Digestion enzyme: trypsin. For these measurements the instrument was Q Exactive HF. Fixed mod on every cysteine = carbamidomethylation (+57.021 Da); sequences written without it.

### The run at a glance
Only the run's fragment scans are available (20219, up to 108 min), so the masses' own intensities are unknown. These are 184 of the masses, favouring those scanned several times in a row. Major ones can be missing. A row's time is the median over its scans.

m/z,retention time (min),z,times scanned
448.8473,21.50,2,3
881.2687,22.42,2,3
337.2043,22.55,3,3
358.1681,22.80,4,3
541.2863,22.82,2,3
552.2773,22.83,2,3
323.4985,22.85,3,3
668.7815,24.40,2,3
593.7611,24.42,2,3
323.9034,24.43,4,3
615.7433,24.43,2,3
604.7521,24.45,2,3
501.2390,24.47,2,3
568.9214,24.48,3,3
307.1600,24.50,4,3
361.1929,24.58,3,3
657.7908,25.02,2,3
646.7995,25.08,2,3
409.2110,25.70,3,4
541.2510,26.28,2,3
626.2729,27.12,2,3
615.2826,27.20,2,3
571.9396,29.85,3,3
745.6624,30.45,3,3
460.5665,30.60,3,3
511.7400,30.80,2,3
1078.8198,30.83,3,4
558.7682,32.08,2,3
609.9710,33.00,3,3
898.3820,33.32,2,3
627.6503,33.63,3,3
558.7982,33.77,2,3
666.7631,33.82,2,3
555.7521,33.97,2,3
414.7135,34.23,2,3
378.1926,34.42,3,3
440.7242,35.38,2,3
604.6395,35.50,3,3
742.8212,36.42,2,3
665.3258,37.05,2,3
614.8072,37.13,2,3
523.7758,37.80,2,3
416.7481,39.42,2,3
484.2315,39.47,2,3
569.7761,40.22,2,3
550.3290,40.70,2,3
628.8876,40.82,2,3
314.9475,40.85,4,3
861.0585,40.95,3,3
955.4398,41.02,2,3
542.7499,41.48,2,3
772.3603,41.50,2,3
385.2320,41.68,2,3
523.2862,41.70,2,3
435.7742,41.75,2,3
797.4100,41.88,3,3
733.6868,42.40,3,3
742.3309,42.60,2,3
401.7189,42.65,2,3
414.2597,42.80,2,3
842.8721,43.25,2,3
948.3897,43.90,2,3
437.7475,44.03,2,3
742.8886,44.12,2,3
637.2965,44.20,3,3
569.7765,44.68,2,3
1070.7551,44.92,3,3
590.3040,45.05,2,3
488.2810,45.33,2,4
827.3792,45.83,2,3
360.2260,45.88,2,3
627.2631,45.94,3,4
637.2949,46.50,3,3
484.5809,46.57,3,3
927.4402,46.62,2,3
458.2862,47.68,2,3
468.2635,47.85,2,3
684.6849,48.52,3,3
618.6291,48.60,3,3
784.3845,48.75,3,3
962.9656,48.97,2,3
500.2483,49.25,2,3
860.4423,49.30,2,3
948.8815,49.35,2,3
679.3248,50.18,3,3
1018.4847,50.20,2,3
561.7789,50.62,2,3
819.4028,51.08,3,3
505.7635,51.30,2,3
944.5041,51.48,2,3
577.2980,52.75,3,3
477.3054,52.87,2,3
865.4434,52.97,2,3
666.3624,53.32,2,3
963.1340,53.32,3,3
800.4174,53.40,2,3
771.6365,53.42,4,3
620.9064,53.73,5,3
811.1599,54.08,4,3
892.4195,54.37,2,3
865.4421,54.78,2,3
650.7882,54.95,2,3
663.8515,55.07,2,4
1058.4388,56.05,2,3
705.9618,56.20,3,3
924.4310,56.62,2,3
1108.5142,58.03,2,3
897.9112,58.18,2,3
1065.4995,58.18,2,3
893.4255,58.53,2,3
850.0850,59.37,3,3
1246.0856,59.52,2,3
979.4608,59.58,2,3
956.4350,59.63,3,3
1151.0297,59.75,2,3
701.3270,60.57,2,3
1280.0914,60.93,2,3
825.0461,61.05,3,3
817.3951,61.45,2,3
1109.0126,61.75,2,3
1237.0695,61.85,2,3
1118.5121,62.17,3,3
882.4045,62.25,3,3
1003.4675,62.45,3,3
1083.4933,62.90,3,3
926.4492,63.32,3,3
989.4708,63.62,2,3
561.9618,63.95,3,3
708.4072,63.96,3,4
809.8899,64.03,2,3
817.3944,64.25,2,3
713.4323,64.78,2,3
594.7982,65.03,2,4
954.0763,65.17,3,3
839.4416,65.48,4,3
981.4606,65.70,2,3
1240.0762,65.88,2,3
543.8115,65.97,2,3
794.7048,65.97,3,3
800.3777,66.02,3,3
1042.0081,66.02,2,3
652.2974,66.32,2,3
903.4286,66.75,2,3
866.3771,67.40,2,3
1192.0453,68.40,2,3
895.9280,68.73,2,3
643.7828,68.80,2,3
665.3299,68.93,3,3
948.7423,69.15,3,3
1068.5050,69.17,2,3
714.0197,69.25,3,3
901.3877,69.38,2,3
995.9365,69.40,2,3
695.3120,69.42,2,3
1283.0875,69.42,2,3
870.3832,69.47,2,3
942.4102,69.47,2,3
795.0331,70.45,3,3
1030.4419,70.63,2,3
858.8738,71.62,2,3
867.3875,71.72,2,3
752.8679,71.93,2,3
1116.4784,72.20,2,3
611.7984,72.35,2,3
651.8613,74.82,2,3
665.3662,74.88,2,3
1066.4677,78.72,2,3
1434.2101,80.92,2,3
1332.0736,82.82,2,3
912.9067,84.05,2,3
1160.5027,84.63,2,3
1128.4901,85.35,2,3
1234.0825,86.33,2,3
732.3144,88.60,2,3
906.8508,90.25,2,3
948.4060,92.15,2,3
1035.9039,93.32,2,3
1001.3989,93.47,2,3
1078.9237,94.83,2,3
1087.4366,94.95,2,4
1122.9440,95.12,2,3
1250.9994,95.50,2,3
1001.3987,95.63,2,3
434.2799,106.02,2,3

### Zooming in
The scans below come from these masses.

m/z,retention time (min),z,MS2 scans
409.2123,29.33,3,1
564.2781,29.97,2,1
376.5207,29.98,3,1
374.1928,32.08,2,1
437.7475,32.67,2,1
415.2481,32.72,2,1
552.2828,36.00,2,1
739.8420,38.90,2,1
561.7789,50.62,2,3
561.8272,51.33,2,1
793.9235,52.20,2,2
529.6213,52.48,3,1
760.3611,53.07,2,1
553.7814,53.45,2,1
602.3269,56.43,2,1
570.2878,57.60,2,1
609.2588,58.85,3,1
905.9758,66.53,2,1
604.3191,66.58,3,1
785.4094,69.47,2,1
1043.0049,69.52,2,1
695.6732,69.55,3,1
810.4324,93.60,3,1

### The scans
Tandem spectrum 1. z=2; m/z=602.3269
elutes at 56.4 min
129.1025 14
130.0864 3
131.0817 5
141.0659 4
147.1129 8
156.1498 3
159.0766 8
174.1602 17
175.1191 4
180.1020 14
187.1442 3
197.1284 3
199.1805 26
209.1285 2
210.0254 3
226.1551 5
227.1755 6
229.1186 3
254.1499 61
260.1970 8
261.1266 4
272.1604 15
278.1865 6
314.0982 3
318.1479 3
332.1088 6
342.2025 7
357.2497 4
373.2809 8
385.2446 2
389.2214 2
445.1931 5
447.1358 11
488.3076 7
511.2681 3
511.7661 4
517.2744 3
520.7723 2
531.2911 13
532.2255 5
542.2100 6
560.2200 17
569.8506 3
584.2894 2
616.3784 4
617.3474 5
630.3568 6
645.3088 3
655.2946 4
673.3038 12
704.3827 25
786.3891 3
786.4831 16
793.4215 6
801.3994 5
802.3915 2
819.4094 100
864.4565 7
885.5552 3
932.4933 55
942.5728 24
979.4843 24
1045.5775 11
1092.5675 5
Putative peptide: GTLIDSEDLIK (near certain)
Peak identities: 129.1025 (y1-H2O+); 130.0864 (y1-NH3+); 131.0817 (a2+); 141.0659 (b2-H2O+); 147.1129 (y1+); 159.0766 (b2+); 199.1805 (internal-LI-CO); 227.1755 (internal-LI); 229.1186 (internal-ID); 254.1499 (b3-H2O+); 260.1970 (y2+); 272.1604 (b3+); 314.0982 (internal-DSE-H2O); 332.1088 (internal-DSE); 342.2025 (internal-LID); 357.2497 (a4+); 373.2809 (y3+); 385.2446 (b4+); 445.1931 (internal-IDSE); 447.1358 (internal-DSED); 488.3076 (y4+); 617.3474 (y5+); 704.3827 (y6+); 801.3994 (y7-H2O+); 819.4094 (y7+); 932.4933 (y8+); 1045.5775 (y9+)

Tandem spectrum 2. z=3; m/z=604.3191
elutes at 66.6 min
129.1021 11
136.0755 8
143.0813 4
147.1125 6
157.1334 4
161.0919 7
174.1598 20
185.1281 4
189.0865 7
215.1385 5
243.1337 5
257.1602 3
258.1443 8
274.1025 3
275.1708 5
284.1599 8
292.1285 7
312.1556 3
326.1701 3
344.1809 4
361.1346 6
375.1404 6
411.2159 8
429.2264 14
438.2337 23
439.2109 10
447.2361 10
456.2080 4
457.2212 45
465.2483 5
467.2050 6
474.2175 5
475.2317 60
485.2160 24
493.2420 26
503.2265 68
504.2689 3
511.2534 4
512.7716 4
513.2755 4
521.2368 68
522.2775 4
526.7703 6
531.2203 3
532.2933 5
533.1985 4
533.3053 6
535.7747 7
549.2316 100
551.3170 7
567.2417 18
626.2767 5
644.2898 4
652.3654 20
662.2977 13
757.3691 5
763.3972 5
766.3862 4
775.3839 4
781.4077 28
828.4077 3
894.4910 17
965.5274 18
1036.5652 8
Putative peptide: STLSSADIAALETIYQK (near certain)
Peak identities: 129.1021 (y1-H2O+); 136.0755 (imm. Y); 147.1125 (y1+); 161.0919 (a2+); 189.0865 (b2+); 257.1602 (y2-H2O+); 258.1443 (y2-NH3+); 274.1025 (internal-SAD); 275.1708 (y2+); 284.1599 (b3-H2O+); 326.1701 (internal-LET-H2O); 344.1809 (internal-LET); 361.1346 (internal-SSAD); 438.2337 (y3+); 533.3053 (y4-H2O+); 551.3170 (y4+); 644.2898 (b7-H2O+); 652.3654 (y5+); 662.2977 (b7+); 757.3691 (b8-H2O+); 763.3972 (y6-H2O+); 775.3839 (b8+); 781.4077 (y6+); 828.4077 (b9-H2O+); 894.4910 (y7+); 965.5274 (y8+); 1036.5652 (y9+)

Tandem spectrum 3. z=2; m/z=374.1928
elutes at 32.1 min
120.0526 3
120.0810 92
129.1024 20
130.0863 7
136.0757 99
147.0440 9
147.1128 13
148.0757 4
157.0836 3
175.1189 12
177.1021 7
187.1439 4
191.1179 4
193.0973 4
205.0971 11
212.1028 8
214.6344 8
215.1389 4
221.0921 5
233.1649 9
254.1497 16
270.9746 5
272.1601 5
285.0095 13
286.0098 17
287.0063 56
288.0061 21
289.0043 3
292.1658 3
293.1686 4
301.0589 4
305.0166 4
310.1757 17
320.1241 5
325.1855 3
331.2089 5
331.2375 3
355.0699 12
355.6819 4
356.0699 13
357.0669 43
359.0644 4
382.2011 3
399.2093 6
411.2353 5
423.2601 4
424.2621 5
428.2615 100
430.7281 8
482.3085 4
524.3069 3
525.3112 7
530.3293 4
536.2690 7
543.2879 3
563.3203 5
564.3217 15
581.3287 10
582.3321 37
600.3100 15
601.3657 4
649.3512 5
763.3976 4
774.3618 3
Putative peptide: FGDPGVR (near certain)
Peak identities: 120.0810 (imm. F); 175.1189 (y1+); 177.1021 (a2+); 205.0971 (b2+); 214.6344 (y4++); 254.1497 (internal-PGV); 320.1241 (b3+); 331.2089 (y3+); 411.2353 (y4-NH3+); 428.2615 (y4+); 543.2879 (y5+); 600.3100 (y6+)

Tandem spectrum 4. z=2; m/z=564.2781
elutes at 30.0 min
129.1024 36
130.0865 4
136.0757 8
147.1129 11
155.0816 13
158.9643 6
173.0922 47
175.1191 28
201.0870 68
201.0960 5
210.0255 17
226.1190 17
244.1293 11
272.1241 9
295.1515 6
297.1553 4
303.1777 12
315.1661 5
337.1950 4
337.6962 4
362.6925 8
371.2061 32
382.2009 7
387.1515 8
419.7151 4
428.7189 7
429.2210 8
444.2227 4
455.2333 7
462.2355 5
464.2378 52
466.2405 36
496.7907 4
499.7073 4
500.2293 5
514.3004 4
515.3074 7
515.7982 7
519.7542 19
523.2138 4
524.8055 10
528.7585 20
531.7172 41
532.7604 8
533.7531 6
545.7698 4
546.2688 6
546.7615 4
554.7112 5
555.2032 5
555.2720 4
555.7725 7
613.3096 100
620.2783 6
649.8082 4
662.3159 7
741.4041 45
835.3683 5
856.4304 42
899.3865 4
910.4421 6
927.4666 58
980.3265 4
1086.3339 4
Putative peptide: AEADKFYQR (near certain)
Peak identities: 136.0757 (imm. Y); 173.0922 (a2+); 175.1191 (y1+); 201.0870 (b2+); 244.1293 (a3+); 272.1241 (b3+); 303.1777 (y2+); 315.1661 (internal-ADK); 362.6925 (y5-NH3++); 371.2061 (y5++); 387.1515 (b4+); 419.7151 (y6-H2O++); 428.7189 (y6++); 455.2333 (y7-H2O++); 462.2355 (internal-ADKF); 464.2378 (y7++); 466.2405 (y3+); 519.7542 (y8-H2O++); 528.7585 (y8++); 555.2720 (p-H2O++); 613.3096 (y4+); 662.3159 (b6+); 741.4041 (y5+); 856.4304 (y6+); 910.4421 (y7-NH3+); 927.4666 (y7+)

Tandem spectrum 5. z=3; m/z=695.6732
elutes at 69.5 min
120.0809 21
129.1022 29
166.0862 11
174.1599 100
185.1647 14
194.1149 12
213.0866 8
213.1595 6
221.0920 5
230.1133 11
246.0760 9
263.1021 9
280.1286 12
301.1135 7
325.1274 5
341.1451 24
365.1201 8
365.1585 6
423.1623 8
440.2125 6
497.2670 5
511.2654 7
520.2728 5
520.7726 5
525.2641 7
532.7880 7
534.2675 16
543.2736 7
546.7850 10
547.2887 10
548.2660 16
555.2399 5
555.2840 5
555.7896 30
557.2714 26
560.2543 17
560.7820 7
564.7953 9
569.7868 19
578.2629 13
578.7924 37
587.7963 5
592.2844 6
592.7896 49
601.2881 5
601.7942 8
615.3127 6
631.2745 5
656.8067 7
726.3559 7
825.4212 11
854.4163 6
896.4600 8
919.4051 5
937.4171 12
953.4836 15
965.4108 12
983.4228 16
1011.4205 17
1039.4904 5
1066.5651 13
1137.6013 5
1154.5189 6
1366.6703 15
Putative peptide: VIDGFHGVAGLANDPDQVNF (near certain)
Peak identities: 120.0809 (imm. F); 166.0862 (y1+); 185.1647 (a2+); 213.1595 (b2+); 263.1021 (y2-NH3+); 280.1286 (y2+); 726.3559 (b7+); 825.4212 (b8+); 896.4600 (b9+); 953.4836 (b10+); 1066.5651 (b11+); 1137.6013 (b12+); 1366.6703 (b14+)

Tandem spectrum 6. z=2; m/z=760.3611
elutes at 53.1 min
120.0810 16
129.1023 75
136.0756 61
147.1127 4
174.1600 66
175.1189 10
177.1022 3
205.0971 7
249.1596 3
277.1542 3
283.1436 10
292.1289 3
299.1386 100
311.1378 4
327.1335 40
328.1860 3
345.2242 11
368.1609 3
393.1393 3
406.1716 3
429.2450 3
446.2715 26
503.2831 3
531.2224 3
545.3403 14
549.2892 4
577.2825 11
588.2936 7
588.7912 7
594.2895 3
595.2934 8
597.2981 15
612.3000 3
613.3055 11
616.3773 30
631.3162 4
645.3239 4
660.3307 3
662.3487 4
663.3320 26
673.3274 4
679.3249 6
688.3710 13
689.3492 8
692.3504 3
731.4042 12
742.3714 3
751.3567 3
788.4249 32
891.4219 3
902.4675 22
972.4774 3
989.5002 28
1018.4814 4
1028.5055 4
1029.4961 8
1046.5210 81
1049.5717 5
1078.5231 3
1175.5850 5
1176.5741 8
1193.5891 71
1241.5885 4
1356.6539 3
Putative peptide: YYFGSNGDAISGLR (near certain)
Peak identities: 120.0810 (imm. F); 136.0756 (imm. Y); 175.1189 (y1+); 177.1022 (internal-FG-CO); 205.0971 (internal-FG); 283.1436 (internal-YF-CO); 292.1289 (internal-FGS); 299.1386 (a2+); 311.1378 (internal-YF); 327.1335 (b2+); 345.2242 (y3+); 368.1609 (internal-YFG); 406.1716 (internal-FGSN); 531.2224 (b4+); 545.3403 (y5+); 588.2936 (y12-H2O++); 588.7912 (y12-NH3++); 597.2981 (y12++); 616.3773 (y6+); 731.4042 (y7+); 751.3567 (p-H2O++); 788.4249 (y8+); 902.4675 (y9+); 972.4774 (y10-NH3+); 989.5002 (y10+); 1028.5055 (y11-H2O+); 1029.4961 (y11-NH3+); 1046.5210 (y11+); 1175.5850 (y12-H2O+); 1193.5891 (y12+); 1356.6539 (y13+)

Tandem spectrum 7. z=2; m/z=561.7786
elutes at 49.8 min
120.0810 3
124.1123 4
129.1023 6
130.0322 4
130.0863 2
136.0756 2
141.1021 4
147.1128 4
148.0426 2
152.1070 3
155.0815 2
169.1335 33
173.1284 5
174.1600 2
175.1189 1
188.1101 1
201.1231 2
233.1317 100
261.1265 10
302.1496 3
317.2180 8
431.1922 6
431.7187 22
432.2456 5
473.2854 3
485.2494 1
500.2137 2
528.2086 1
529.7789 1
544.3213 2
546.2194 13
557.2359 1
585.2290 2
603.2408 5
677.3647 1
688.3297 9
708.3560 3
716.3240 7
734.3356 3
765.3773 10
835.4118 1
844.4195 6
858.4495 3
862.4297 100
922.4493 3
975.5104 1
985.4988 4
Putative peptide: M[+15.9949]IPGFEDGIK (near certain)
Peak identities: 120.0810 (imm. F); 129.1023 (y1-H2O+); 130.0863 (y1-NH3+); 147.1128 (y1+); 155.0815 (internal-PG); 233.1317 (a2+); 261.1265 (b2+); 302.1496 (internal-PGF); 317.2180 (y3+); 431.1922 (internal-PGFE); 431.7187 (y8++); 432.2456 (y4+); 529.7789 (p-CH4SO++); 546.2194 (internal-PGFED); 603.2408 (internal-PGFEDG); 708.3560 (y6+); 765.3773 (y7+); 844.4195 (y8-H2O+); 862.4297 (y8+); 975.5104 (y9+)

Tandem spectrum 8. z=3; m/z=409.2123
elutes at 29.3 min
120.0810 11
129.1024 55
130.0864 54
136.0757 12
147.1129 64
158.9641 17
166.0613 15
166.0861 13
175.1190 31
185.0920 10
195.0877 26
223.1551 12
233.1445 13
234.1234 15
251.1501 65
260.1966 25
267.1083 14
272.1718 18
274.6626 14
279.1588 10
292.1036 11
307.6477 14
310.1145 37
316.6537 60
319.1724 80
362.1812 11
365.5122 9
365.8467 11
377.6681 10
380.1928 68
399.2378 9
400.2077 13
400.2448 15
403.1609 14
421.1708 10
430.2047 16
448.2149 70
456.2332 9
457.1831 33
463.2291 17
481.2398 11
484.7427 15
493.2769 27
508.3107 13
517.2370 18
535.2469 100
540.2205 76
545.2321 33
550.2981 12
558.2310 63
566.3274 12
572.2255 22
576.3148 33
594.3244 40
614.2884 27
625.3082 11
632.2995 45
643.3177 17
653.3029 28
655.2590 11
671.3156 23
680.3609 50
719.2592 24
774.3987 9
Putative peptide: LHELTPSEGSR (near certain)
Peak identities: 175.1190 (y1+); 185.0920 (internal-PS); 223.1551 (a2+); 251.1501 (b2+); 267.1083 (internal-HE); 307.6477 (y6-H2O++); 316.6537 (y6++); 319.1724 (y3+); 362.1812 (b3-H2O+); 380.1928 (b3+); 430.2047 (y4-H2O+); 448.2149 (y4+); 481.2398 (internal-HELT); 493.2769 (b4+); 517.2370 (y5-H2O+); 535.2469 (y5+); 566.3274 (a5+); 576.3148 (b5-H2O+); 594.3244 (b5+); 614.2884 (y6-H2O+); 632.2995 (y6+)

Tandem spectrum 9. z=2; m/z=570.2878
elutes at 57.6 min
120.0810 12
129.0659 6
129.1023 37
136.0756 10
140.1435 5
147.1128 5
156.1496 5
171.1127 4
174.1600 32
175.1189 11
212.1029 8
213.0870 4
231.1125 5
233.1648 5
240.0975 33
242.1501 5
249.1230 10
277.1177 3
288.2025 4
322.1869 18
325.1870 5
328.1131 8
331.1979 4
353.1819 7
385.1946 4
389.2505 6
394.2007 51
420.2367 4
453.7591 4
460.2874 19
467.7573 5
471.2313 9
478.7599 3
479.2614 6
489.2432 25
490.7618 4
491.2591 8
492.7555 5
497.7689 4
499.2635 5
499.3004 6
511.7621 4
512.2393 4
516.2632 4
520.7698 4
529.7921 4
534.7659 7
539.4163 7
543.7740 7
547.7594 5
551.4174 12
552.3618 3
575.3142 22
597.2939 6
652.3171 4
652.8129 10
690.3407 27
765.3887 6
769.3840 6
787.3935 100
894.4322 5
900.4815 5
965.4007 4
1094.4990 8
Putative peptide: [-17.0265]-QQLPDDATLR (near certain)
Peak identities: 175.1189 (y1+); 212.1029 (a2+); 213.0870 (internal-PD); 240.0975 (b2+); 242.1501 (internal-QL); 288.2025 (y2+); 325.1870 (a3+); 328.1131 (internal-PDD); 353.1819 (b3+); 385.1946 (y7-H2O++); 389.2505 (y3+); 394.2007 (y7++); 460.2874 (y4+); 575.3142 (y5+); 690.3407 (y6+); 769.3840 (y7-H2O+); 787.3935 (y7+); 900.4815 (y8+)

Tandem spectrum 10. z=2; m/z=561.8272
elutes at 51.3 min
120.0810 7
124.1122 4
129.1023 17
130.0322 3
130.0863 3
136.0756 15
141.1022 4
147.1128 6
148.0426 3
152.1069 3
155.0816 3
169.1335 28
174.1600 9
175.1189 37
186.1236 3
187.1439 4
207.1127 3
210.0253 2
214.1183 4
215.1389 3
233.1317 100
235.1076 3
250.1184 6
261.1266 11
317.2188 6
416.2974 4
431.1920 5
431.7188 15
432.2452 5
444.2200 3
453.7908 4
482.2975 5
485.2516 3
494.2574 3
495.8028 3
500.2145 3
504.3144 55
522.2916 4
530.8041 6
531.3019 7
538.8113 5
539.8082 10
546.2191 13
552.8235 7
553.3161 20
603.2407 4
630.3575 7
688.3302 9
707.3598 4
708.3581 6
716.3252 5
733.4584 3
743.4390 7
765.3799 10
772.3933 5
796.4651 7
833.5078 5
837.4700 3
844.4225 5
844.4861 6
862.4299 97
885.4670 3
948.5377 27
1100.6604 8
Putative peptide: not identified

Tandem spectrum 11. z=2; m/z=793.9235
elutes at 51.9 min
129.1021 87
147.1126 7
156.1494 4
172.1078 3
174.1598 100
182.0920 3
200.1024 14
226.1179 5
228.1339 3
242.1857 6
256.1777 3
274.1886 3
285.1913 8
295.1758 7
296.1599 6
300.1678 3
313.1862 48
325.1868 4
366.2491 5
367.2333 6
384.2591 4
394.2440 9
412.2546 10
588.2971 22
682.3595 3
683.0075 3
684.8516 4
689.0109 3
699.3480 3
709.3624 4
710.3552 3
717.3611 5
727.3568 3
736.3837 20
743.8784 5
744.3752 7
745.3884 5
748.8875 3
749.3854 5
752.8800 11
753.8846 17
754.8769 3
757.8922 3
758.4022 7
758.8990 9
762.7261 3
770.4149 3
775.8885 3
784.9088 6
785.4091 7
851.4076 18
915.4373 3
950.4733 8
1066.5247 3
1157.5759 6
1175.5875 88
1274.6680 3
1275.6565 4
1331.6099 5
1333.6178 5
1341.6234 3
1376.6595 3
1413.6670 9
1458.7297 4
Putative peptide: QALVPQVDGLTSGSSK (very likely)
Peak identities: 129.1021 (y1-H2O+); 147.1126 (y1+); 172.1078 (a2+); 182.0920 (b2-H2O+); 200.1024 (b2+); 226.1179 (internal-PQ); 228.1339 (internal-QV); 285.1913 (a3+); 295.1758 (b3-H2O+); 296.1599 (b3-NH3+); 313.1862 (b3+); 325.1868 (internal-VPQ); 384.2591 (a4+); 394.2440 (b4-H2O+); 412.2546 (b4+); 588.2971 (y12++); 736.3837 (y8+); 784.9088 (p-H2O++); 785.4091 (p-NH3++); 851.4076 (y9+); 950.4733 (y10+); 1157.5759 (y12-H2O+); 1175.5875 (y12+)

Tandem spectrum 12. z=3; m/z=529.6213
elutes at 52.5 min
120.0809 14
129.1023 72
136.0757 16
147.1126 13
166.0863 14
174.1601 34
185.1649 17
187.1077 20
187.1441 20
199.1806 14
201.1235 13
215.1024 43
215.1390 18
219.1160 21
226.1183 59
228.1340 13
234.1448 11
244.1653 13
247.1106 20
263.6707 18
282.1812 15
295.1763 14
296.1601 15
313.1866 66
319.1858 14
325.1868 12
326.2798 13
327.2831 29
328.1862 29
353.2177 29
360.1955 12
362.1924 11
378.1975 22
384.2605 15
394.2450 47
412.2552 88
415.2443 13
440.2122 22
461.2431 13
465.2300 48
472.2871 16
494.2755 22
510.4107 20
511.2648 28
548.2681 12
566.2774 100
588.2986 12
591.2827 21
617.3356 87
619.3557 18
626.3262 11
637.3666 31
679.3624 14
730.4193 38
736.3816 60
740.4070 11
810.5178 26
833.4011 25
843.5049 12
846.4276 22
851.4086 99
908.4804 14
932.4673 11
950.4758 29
The same neutral mass as scan 11, at another charge. The peaks in common include that scan's b3+, b4+, y1+, y8+, y9+, y10+ and y12++.
Putative peptide: QALVPQVDGLTSGSSK (very likely)
Peak identities: 129.1023 (y1-H2O+); 147.1126 (y1+); 187.1077 (internal-VD-CO); 187.1441 (internal-LT-CO); 215.1024 (internal-VD); 215.1390 (internal-LT); 226.1183 (internal-PQ); 228.1340 (internal-QV); 234.1448 (y2+); 295.1763 (b3-H2O+); 296.1601 (b3-NH3+); 313.1866 (b3+); 325.1868 (internal-VPQ); 378.1975 (y4+); 384.2605 (a4+); 394.2450 (b4-H2O+); 412.2552 (b4+); 440.2122 (internal-PQVD); 465.2300 (y5+); 548.2681 (y6-H2O+); 566.2774 (y6+); 588.2986 (y12++); 619.3557 (b6-H2O+); 637.3666 (b6+); 679.3624 (y7+); 736.3816 (y8+); 833.4011 (y9-H2O+); 851.4086 (y9+); 908.4804 (b9+); 932.4673 (y10-H2O+); 950.4758 (y10+)

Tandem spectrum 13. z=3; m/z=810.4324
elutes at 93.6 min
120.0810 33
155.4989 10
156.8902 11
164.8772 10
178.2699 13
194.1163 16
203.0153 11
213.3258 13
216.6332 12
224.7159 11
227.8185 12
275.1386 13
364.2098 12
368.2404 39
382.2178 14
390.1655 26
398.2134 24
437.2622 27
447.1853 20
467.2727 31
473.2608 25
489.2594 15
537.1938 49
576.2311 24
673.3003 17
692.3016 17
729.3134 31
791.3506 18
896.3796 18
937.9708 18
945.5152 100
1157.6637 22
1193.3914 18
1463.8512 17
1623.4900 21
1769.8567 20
Putative peptide: unknown

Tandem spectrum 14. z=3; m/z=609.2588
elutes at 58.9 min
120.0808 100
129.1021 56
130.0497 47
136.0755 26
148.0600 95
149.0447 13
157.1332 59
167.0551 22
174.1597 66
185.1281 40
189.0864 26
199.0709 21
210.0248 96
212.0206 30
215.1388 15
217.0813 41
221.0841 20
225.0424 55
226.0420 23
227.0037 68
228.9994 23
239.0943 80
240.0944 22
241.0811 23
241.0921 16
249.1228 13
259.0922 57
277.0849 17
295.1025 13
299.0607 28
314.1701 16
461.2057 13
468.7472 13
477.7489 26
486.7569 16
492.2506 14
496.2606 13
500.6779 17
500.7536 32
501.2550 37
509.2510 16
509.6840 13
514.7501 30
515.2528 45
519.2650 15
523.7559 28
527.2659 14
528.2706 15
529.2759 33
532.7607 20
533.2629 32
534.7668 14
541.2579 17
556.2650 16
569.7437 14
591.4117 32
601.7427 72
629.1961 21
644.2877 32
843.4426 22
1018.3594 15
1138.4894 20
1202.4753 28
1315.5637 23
Putative peptide: ALEM[+15.9949]IDM[+15.9949]HGGDLFSEE (very likely)
Peak identities: 120.0808 (imm. F); 130.0497 (y1-H2O+); 148.0600 (y1+); 157.1332 (a2+); 185.1281 (b2+); 259.0922 (y2-H2O+); 314.1701 (b3+); 461.2057 (b4+); 601.7427 (b11++); 1202.4753 (b11+); 1315.5637 (b12+)

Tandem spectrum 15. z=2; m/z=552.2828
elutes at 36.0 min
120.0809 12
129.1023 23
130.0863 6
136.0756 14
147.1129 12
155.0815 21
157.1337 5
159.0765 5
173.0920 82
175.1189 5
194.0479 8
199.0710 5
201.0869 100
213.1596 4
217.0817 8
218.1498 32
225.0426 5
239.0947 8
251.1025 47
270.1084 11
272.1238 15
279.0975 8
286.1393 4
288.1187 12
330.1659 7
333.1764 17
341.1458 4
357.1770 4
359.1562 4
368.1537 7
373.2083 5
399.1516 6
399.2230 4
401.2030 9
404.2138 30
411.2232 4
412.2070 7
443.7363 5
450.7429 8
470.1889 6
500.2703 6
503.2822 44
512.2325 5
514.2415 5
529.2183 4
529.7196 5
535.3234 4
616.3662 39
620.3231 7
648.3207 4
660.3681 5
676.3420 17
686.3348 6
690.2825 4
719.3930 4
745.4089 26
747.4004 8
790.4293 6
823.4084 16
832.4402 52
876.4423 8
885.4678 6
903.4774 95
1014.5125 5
Putative peptide: AEASEIVADAK (near certain)
Peak identities: 129.1023 (y1-H2O+); 130.0863 (y1-NH3+); 147.1129 (y1+); 159.0765 (internal-AS); 173.0920 (a2+); 199.0710 (internal-SE-H2O); 201.0869 (b2+); 213.1596 (internal-IV); 217.0817 (internal-SE); 218.1498 (y2+); 270.1084 (internal-EAS-H2O); 272.1238 (b3+); 286.1393 (internal-VAD); 288.1187 (internal-EAS); 330.1659 (internal-SEI); 333.1764 (y3+); 341.1458 (b4-H2O+); 357.1770 (internal-VADA); 359.1562 (b4+); 373.2083 (y7++); 399.2230 (internal-IVAD); 401.2030 (internal-ASEI); 404.2138 (y4+); 470.1889 (b5-H2O+); 503.2822 (y5+); 616.3662 (y6+); 745.4089 (y7+); 832.4402 (y8+); 885.4678 (y9-H2O+); 903.4774 (y9+); 1014.5125 (y10-H2O+)

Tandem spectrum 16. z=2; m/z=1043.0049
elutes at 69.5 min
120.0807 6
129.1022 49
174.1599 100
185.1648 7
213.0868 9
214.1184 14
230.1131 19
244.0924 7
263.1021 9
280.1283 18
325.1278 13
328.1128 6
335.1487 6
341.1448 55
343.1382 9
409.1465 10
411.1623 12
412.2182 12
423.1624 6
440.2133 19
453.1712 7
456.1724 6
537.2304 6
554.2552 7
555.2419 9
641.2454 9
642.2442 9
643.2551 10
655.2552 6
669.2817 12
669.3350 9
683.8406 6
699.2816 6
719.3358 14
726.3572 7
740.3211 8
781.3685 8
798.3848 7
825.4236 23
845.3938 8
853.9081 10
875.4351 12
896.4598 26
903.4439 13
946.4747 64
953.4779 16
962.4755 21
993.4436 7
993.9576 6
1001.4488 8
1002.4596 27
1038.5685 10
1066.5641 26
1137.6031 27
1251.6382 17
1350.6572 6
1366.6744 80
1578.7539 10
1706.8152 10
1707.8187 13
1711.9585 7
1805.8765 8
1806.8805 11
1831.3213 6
The same neutral mass as scan 5, in a different charge state and at about the same time. Recurring here: that scan's b7+, b8+, b9+, b10+, b11+, b12+, b14+ and y2+.
Putative peptide: VIDGFHGVAGLANDPDQVNF (near certain)
Peak identities: 120.0807 (imm. F); 185.1648 (a2+); 263.1021 (y2-NH3+); 280.1283 (y2+); 328.1128 (internal-DPD); 341.1448 (internal-PDQ); 440.2133 (internal-PDQV); 456.1724 (internal-DPDQ); 554.2552 (internal-PDQVN); 669.3350 (b6+); 683.8406 (b14++); 719.3358 (y6+); 726.3572 (b7+); 781.3685 (b16-NH3++); 825.4236 (b8+); 845.3938 (b17-NH3++); 853.9081 (b17++); 896.4598 (b9+); 903.4439 (b18++); 953.4779 (b10+); 1038.5685 (a11+); 1066.5641 (b11+); 1137.6031 (b12+); 1251.6382 (b13+); 1366.6744 (b14+); 1578.7539 (b16+); 1706.8152 (b17+); 1707.8187 (b17+ isotope); 1805.8765 (b18+); 1806.8805 (b18+ isotope)

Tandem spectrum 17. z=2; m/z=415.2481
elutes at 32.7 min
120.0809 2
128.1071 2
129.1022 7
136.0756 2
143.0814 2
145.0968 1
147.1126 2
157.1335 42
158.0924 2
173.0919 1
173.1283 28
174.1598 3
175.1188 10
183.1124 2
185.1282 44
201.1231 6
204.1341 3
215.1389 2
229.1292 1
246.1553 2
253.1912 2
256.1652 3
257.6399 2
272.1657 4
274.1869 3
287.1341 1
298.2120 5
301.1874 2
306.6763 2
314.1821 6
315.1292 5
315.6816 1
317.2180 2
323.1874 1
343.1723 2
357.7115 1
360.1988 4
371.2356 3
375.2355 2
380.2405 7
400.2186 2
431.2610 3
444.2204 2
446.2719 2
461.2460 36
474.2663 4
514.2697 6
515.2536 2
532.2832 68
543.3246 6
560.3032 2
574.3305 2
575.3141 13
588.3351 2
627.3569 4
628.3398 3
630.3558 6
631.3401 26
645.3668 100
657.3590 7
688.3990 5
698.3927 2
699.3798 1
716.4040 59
Putative peptide: IALATNAR (near certain)
Peak identities: 145.0968 (internal-AT-CO); 157.1335 (a2+); 158.0924 (y1-NH3+); 173.0919 (internal-AT); 175.1188 (y1+); 185.1282 (b2+); 229.1292 (y2-NH3+); 246.1553 (y2+); 256.1652 (internal-ALA); 257.6399 (y5-H2O++); 287.1341 (internal-ATN); 298.2120 (b3+); 314.1821 (y6-H2O++); 323.1874 (y6++); 343.1723 (y3-NH3+); 360.1988 (y3+); 400.2186 (internal-LATN); 444.2204 (y4-NH3+); 461.2460 (y4+); 514.2697 (y5-H2O+); 515.2536 (y5-NH3+); 532.2832 (y5+); 627.3569 (y6-H2O+); 628.3398 (y6-NH3+); 645.3668 (y6+); 698.3927 (y7-H2O+); 699.3798 (y7-NH3+); 716.4040 (y7+)

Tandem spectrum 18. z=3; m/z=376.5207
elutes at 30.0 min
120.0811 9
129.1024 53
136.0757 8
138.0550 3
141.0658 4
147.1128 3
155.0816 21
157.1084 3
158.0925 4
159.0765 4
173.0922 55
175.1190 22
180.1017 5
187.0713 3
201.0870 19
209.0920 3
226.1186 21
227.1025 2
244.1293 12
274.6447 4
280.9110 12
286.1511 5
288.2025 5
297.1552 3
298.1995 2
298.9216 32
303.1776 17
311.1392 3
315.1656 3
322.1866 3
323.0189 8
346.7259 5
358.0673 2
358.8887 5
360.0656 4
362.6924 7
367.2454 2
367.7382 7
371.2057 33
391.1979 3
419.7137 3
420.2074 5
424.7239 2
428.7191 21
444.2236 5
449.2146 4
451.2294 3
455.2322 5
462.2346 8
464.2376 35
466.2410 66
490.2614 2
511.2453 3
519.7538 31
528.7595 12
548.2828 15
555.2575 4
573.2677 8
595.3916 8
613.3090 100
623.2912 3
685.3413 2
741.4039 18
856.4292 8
Same neutral mass as scan 4, in a different charge state and at about the same time. The peaks in common include scan 4's y3+, y4+, y5+, y5++, y6+, y6++, y7++ and y8++.
Putative peptide: AEADKFYQR (near certain)
Peak identities: 120.0811 (imm. F); 136.0757 (imm. Y); 157.1084 (y1-H2O+); 158.0925 (y1-NH3+); 159.0765 (internal-AD-CO); 173.0922 (a2+); 175.1190 (y1+); 187.0713 (internal-AD); 201.0870 (b2+); 244.1293 (a3+); 286.1511 (y2-NH3+); 303.1776 (y2+); 311.1392 (internal-FY); 315.1656 (internal-ADK); 362.6924 (y5-NH3++); 371.2057 (y5++); 391.1979 (internal-DKF); 419.7137 (y6-H2O++); 420.2074 (y6-NH3++); 428.7191 (y6++); 449.2146 (y3-NH3+); 455.2322 (y7-H2O++); 462.2346 (internal-ADKF); 464.2376 (y7++); 466.2410 (y3+); 519.7538 (y8-H2O++); 528.7595 (y8++); 613.3090 (y4+); 741.4039 (y5+); 856.4292 (y6+)

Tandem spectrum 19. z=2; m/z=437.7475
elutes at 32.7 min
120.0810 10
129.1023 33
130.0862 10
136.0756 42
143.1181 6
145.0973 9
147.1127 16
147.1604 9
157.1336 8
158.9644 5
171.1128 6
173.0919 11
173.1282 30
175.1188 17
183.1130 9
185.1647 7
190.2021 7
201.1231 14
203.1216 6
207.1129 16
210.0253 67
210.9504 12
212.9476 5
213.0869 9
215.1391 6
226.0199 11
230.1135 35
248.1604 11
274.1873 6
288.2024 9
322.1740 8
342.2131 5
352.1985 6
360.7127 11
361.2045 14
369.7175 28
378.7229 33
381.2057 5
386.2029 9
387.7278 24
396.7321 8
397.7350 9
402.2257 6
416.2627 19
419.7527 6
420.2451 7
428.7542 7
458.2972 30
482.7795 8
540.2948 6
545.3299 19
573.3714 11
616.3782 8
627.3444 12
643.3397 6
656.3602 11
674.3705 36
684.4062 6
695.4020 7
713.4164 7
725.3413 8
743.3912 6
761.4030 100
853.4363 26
Putative peptide: ISESPLTK (near certain)
Peak identities: 129.1023 (y1-H2O+); 130.0862 (y1-NH3+); 147.1127 (y1+); 173.1282 (a2+); 183.1130 (b2-H2O+); 201.1231 (b2+); 248.1604 (y2+); 381.2057 (y7++); 458.2972 (y4+); 545.3299 (y5+); 656.3602 (y6-H2O+); 674.3705 (y6+); 743.3912 (y7-H2O+); 761.4030 (y7+)

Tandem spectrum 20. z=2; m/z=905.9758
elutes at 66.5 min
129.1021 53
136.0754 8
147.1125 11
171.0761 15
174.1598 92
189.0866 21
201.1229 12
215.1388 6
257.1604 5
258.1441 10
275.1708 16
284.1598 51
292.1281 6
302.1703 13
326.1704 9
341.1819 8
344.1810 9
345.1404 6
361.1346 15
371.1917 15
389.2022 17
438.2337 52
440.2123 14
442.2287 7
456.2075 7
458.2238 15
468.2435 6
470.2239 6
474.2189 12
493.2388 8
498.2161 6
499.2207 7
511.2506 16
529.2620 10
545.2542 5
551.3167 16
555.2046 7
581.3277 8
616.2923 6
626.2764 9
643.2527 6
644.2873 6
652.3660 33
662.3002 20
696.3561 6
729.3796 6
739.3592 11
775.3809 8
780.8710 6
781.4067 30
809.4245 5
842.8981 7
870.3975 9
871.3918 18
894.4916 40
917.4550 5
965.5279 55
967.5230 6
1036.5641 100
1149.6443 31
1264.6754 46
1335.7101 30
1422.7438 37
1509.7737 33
The same neutral mass as scan 2, in a different charge state and at about the same time. Recurring here: that scan's y2+, y3+, y4+, y5+, y6+, y7+, y8+ and y9+.
Putative peptide: STLSSADIAALETIYQK (near certain)
Peak identities: 129.1021 (y1-H2O+); 136.0754 (imm. Y); 147.1125 (y1+); 171.0761 (b2-H2O+); 189.0866 (b2+); 201.1229 (internal-LS); 215.1388 (internal-TL); 257.1604 (y2-H2O+); 258.1441 (y2-NH3+); 275.1708 (y2+); 284.1598 (b3-H2O+); 292.1281 (internal-YQ); 302.1703 (b3+); 326.1704 (internal-LET-H2O); 344.1810 (internal-LET); 361.1346 (internal-SSAD); 371.1917 (b4-H2O+); 389.2022 (b4+); 438.2337 (y3+); 458.2238 (b5-H2O+); 529.2620 (b6-H2O+); 551.3167 (y4+); 644.2873 (b7-H2O+); 652.3660 (y5+); 662.3002 (b7+); 775.3809 (b8+); 781.4067 (y6+); 894.4916 (y7+); 917.4550 (b10+); 965.5279 (y8+); 1036.5641 (y9+); 1149.6443 (y10+); 1264.6754 (y11+); 1335.7101 (y12+); 1422.7438 (y13+); 1509.7737 (y14+)

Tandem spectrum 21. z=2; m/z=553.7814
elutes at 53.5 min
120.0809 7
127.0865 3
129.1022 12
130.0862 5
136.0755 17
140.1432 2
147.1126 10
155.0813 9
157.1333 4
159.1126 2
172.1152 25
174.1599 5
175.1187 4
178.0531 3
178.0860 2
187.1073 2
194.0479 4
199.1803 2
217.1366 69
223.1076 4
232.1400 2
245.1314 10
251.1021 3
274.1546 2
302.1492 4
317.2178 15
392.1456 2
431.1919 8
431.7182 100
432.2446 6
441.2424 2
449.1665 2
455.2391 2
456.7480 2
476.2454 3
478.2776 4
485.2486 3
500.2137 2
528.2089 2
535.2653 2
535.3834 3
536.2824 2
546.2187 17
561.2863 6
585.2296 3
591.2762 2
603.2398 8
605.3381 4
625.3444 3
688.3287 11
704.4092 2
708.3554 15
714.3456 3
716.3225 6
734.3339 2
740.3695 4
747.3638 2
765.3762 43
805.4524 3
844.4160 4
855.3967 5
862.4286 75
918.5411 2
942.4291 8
Relative to scan 7, this peptide measures about 15.99 Da lighter. Shared peaks include scan 7's y1+, y3+, y4+, y6+, y7+, y8+ and y8++. Shifted by that mass: scan 7's b2+ to 245.1314.
Putative peptide: MIPGFEDGIK (near certain)
Peak identities: 120.0809 (imm. F); 127.0865 (internal-PG-CO); 129.1022 (y1-H2O+); 130.0862 (y1-NH3+); 147.1126 (y1+); 155.0813 (internal-PG); 217.1366 (a2+); 245.1314 (b2+); 302.1492 (internal-PGF); 317.2178 (y3+); 392.1456 (internal-FED); 431.1919 (internal-PGFE); 431.7182 (y8++); 432.2446 (y4+); 449.1665 (internal-GFED); 546.2187 (internal-PGFED); 561.2863 (y5+); 603.2398 (internal-PGFEDG); 708.3554 (y6+); 747.3638 (y7-H2O+); 765.3762 (y7+); 844.4160 (y8-H2O+); 862.4286 (y8+); 942.4291 (b9-H2O+)

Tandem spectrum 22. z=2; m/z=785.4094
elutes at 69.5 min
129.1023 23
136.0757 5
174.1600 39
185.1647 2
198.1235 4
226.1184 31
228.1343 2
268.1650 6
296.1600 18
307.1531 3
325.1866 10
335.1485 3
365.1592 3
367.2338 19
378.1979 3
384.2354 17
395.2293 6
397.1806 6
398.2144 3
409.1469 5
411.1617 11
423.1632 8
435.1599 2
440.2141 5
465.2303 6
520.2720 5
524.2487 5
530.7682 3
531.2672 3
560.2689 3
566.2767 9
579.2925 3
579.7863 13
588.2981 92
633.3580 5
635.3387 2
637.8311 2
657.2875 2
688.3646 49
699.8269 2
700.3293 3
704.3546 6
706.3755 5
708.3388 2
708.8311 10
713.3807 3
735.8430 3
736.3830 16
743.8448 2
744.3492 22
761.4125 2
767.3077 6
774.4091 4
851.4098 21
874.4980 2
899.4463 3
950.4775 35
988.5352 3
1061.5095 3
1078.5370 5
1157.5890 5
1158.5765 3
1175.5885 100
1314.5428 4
Relative to scan 11, the neutral mass is about 17.03 Da lighter. Recurring here: scan 11's y8+, y9+, y10+, y12+ and y12++. Shifted by that mass: scan 11's b3+ to 296.1600, b4+ to 395.2293.
Putative peptide: [-17.0265]-QALVPQVDGLTSGSSK (near certain)
Peak identities: 129.1023 (y1-H2O+); 198.1235 (internal-PQ-CO); 226.1184 (internal-PQ); 228.1343 (internal-QV); 268.1650 (a3+); 296.1600 (b3+); 325.1866 (internal-VPQ); 367.2338 (a4+); 378.1979 (y4+); 395.2293 (b4+); 440.2141 (internal-PQVD); 465.2303 (y5+); 530.7682 (y11-H2O++); 531.2672 (y11-H2O++ isotope); 566.2767 (y6+); 579.2925 (y12-H2O++); 579.7863 (y12-NH3++); 588.2981 (y12++); 637.8311 (y13++); 736.3830 (y8+); 851.4098 (y9+); 950.4775 (y10+); 1061.5095 (y11-NH3+); 1078.5370 (y11+); 1157.5890 (y12-H2O+); 1175.5885 (y12+)

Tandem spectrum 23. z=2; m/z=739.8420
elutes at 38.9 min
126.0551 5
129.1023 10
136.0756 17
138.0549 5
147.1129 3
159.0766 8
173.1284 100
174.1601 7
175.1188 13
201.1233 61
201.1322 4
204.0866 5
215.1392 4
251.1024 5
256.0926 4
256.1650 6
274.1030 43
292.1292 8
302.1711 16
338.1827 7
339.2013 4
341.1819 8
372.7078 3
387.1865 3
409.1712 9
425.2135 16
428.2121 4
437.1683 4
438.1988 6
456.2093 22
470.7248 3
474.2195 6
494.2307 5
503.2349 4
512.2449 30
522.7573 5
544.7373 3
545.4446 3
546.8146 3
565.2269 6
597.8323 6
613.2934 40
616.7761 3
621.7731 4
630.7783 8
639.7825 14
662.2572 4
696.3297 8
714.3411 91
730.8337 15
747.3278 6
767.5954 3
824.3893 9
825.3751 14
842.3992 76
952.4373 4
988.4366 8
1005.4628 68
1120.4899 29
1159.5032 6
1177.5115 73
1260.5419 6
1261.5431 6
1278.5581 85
Putative peptide: SLTGDYQTTSSYR (near certain)
Peak identities: 136.0756 (imm. Y); 159.0766 (internal-TG); 173.1284 (a2+); 175.1188 (y1+); 201.1233 (b2+); 215.1392 (internal-LT); 251.1024 (internal-SY); 256.0926 (internal-TGD-H2O); 274.1030 (internal-TGD); 292.1292 (internal-YQ); 302.1711 (b3+); 338.1827 (y2+); 341.1819 (b4-H2O+); 387.1865 (internal-LTGD); 425.2135 (y3+); 437.1683 (internal-TGDY); 456.2093 (b5-H2O+); 474.2195 (b5+); 494.2307 (y4-H2O+); 503.2349 (y8++); 512.2449 (y4+); 613.2934 (y5+); 630.7783 (y11-H2O++); 639.7825 (y11++); 696.3297 (y12++); 714.3411 (y6+); 730.8337 (p-H2O++); 747.3278 (b7-H2O+); 824.3893 (y7-H2O+); 825.3751 (y7-NH3+); 842.3992 (y7+); 988.4366 (y8-NH3+); 1005.4628 (y8+); 1120.4899 (y9+); 1159.5032 (y10-H2O+); 1177.5115 (y10+); 1260.5419 (y11-H2O+); 1261.5431 (y11-NH3+); 1278.5581 (y11+)

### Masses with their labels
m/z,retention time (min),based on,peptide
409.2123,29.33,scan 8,LHELTPSEGSR
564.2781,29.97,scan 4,AEADKFYQR
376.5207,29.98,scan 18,AEADKFYQR
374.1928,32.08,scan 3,FGDPGVR
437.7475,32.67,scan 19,ISESPLTK
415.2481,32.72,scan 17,IALATNAR
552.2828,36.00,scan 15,AEASEIVADAK
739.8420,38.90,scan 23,SLTGDYQTTSSYR
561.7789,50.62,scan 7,M[+15.9949]IPGFEDGIK
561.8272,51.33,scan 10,not assigned
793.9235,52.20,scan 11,QALVPQVDGLTSGSSK
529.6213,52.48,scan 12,QALVPQVDGLTSGSSK
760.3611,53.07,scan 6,YYFGSNGDAISGLR
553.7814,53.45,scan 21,MIPGFEDGIK
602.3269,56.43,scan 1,GTLIDSEDLIK
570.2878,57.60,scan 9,[-17.0265]-QQLPDDATLR
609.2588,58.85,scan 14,ALEM[+15.9949]IDM[+15.9949]HGGDLFSEE
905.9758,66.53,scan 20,STLSSADIAALETIYQK
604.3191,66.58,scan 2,STLSSADIAALETIYQK
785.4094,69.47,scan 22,[-17.0265]-QALVPQVDGLTSGSSK
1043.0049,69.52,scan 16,VIDGFHGVAGLANDPDQVNF
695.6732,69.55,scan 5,VIDGFHGVAGLANDPDQVNF
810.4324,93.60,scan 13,not assigned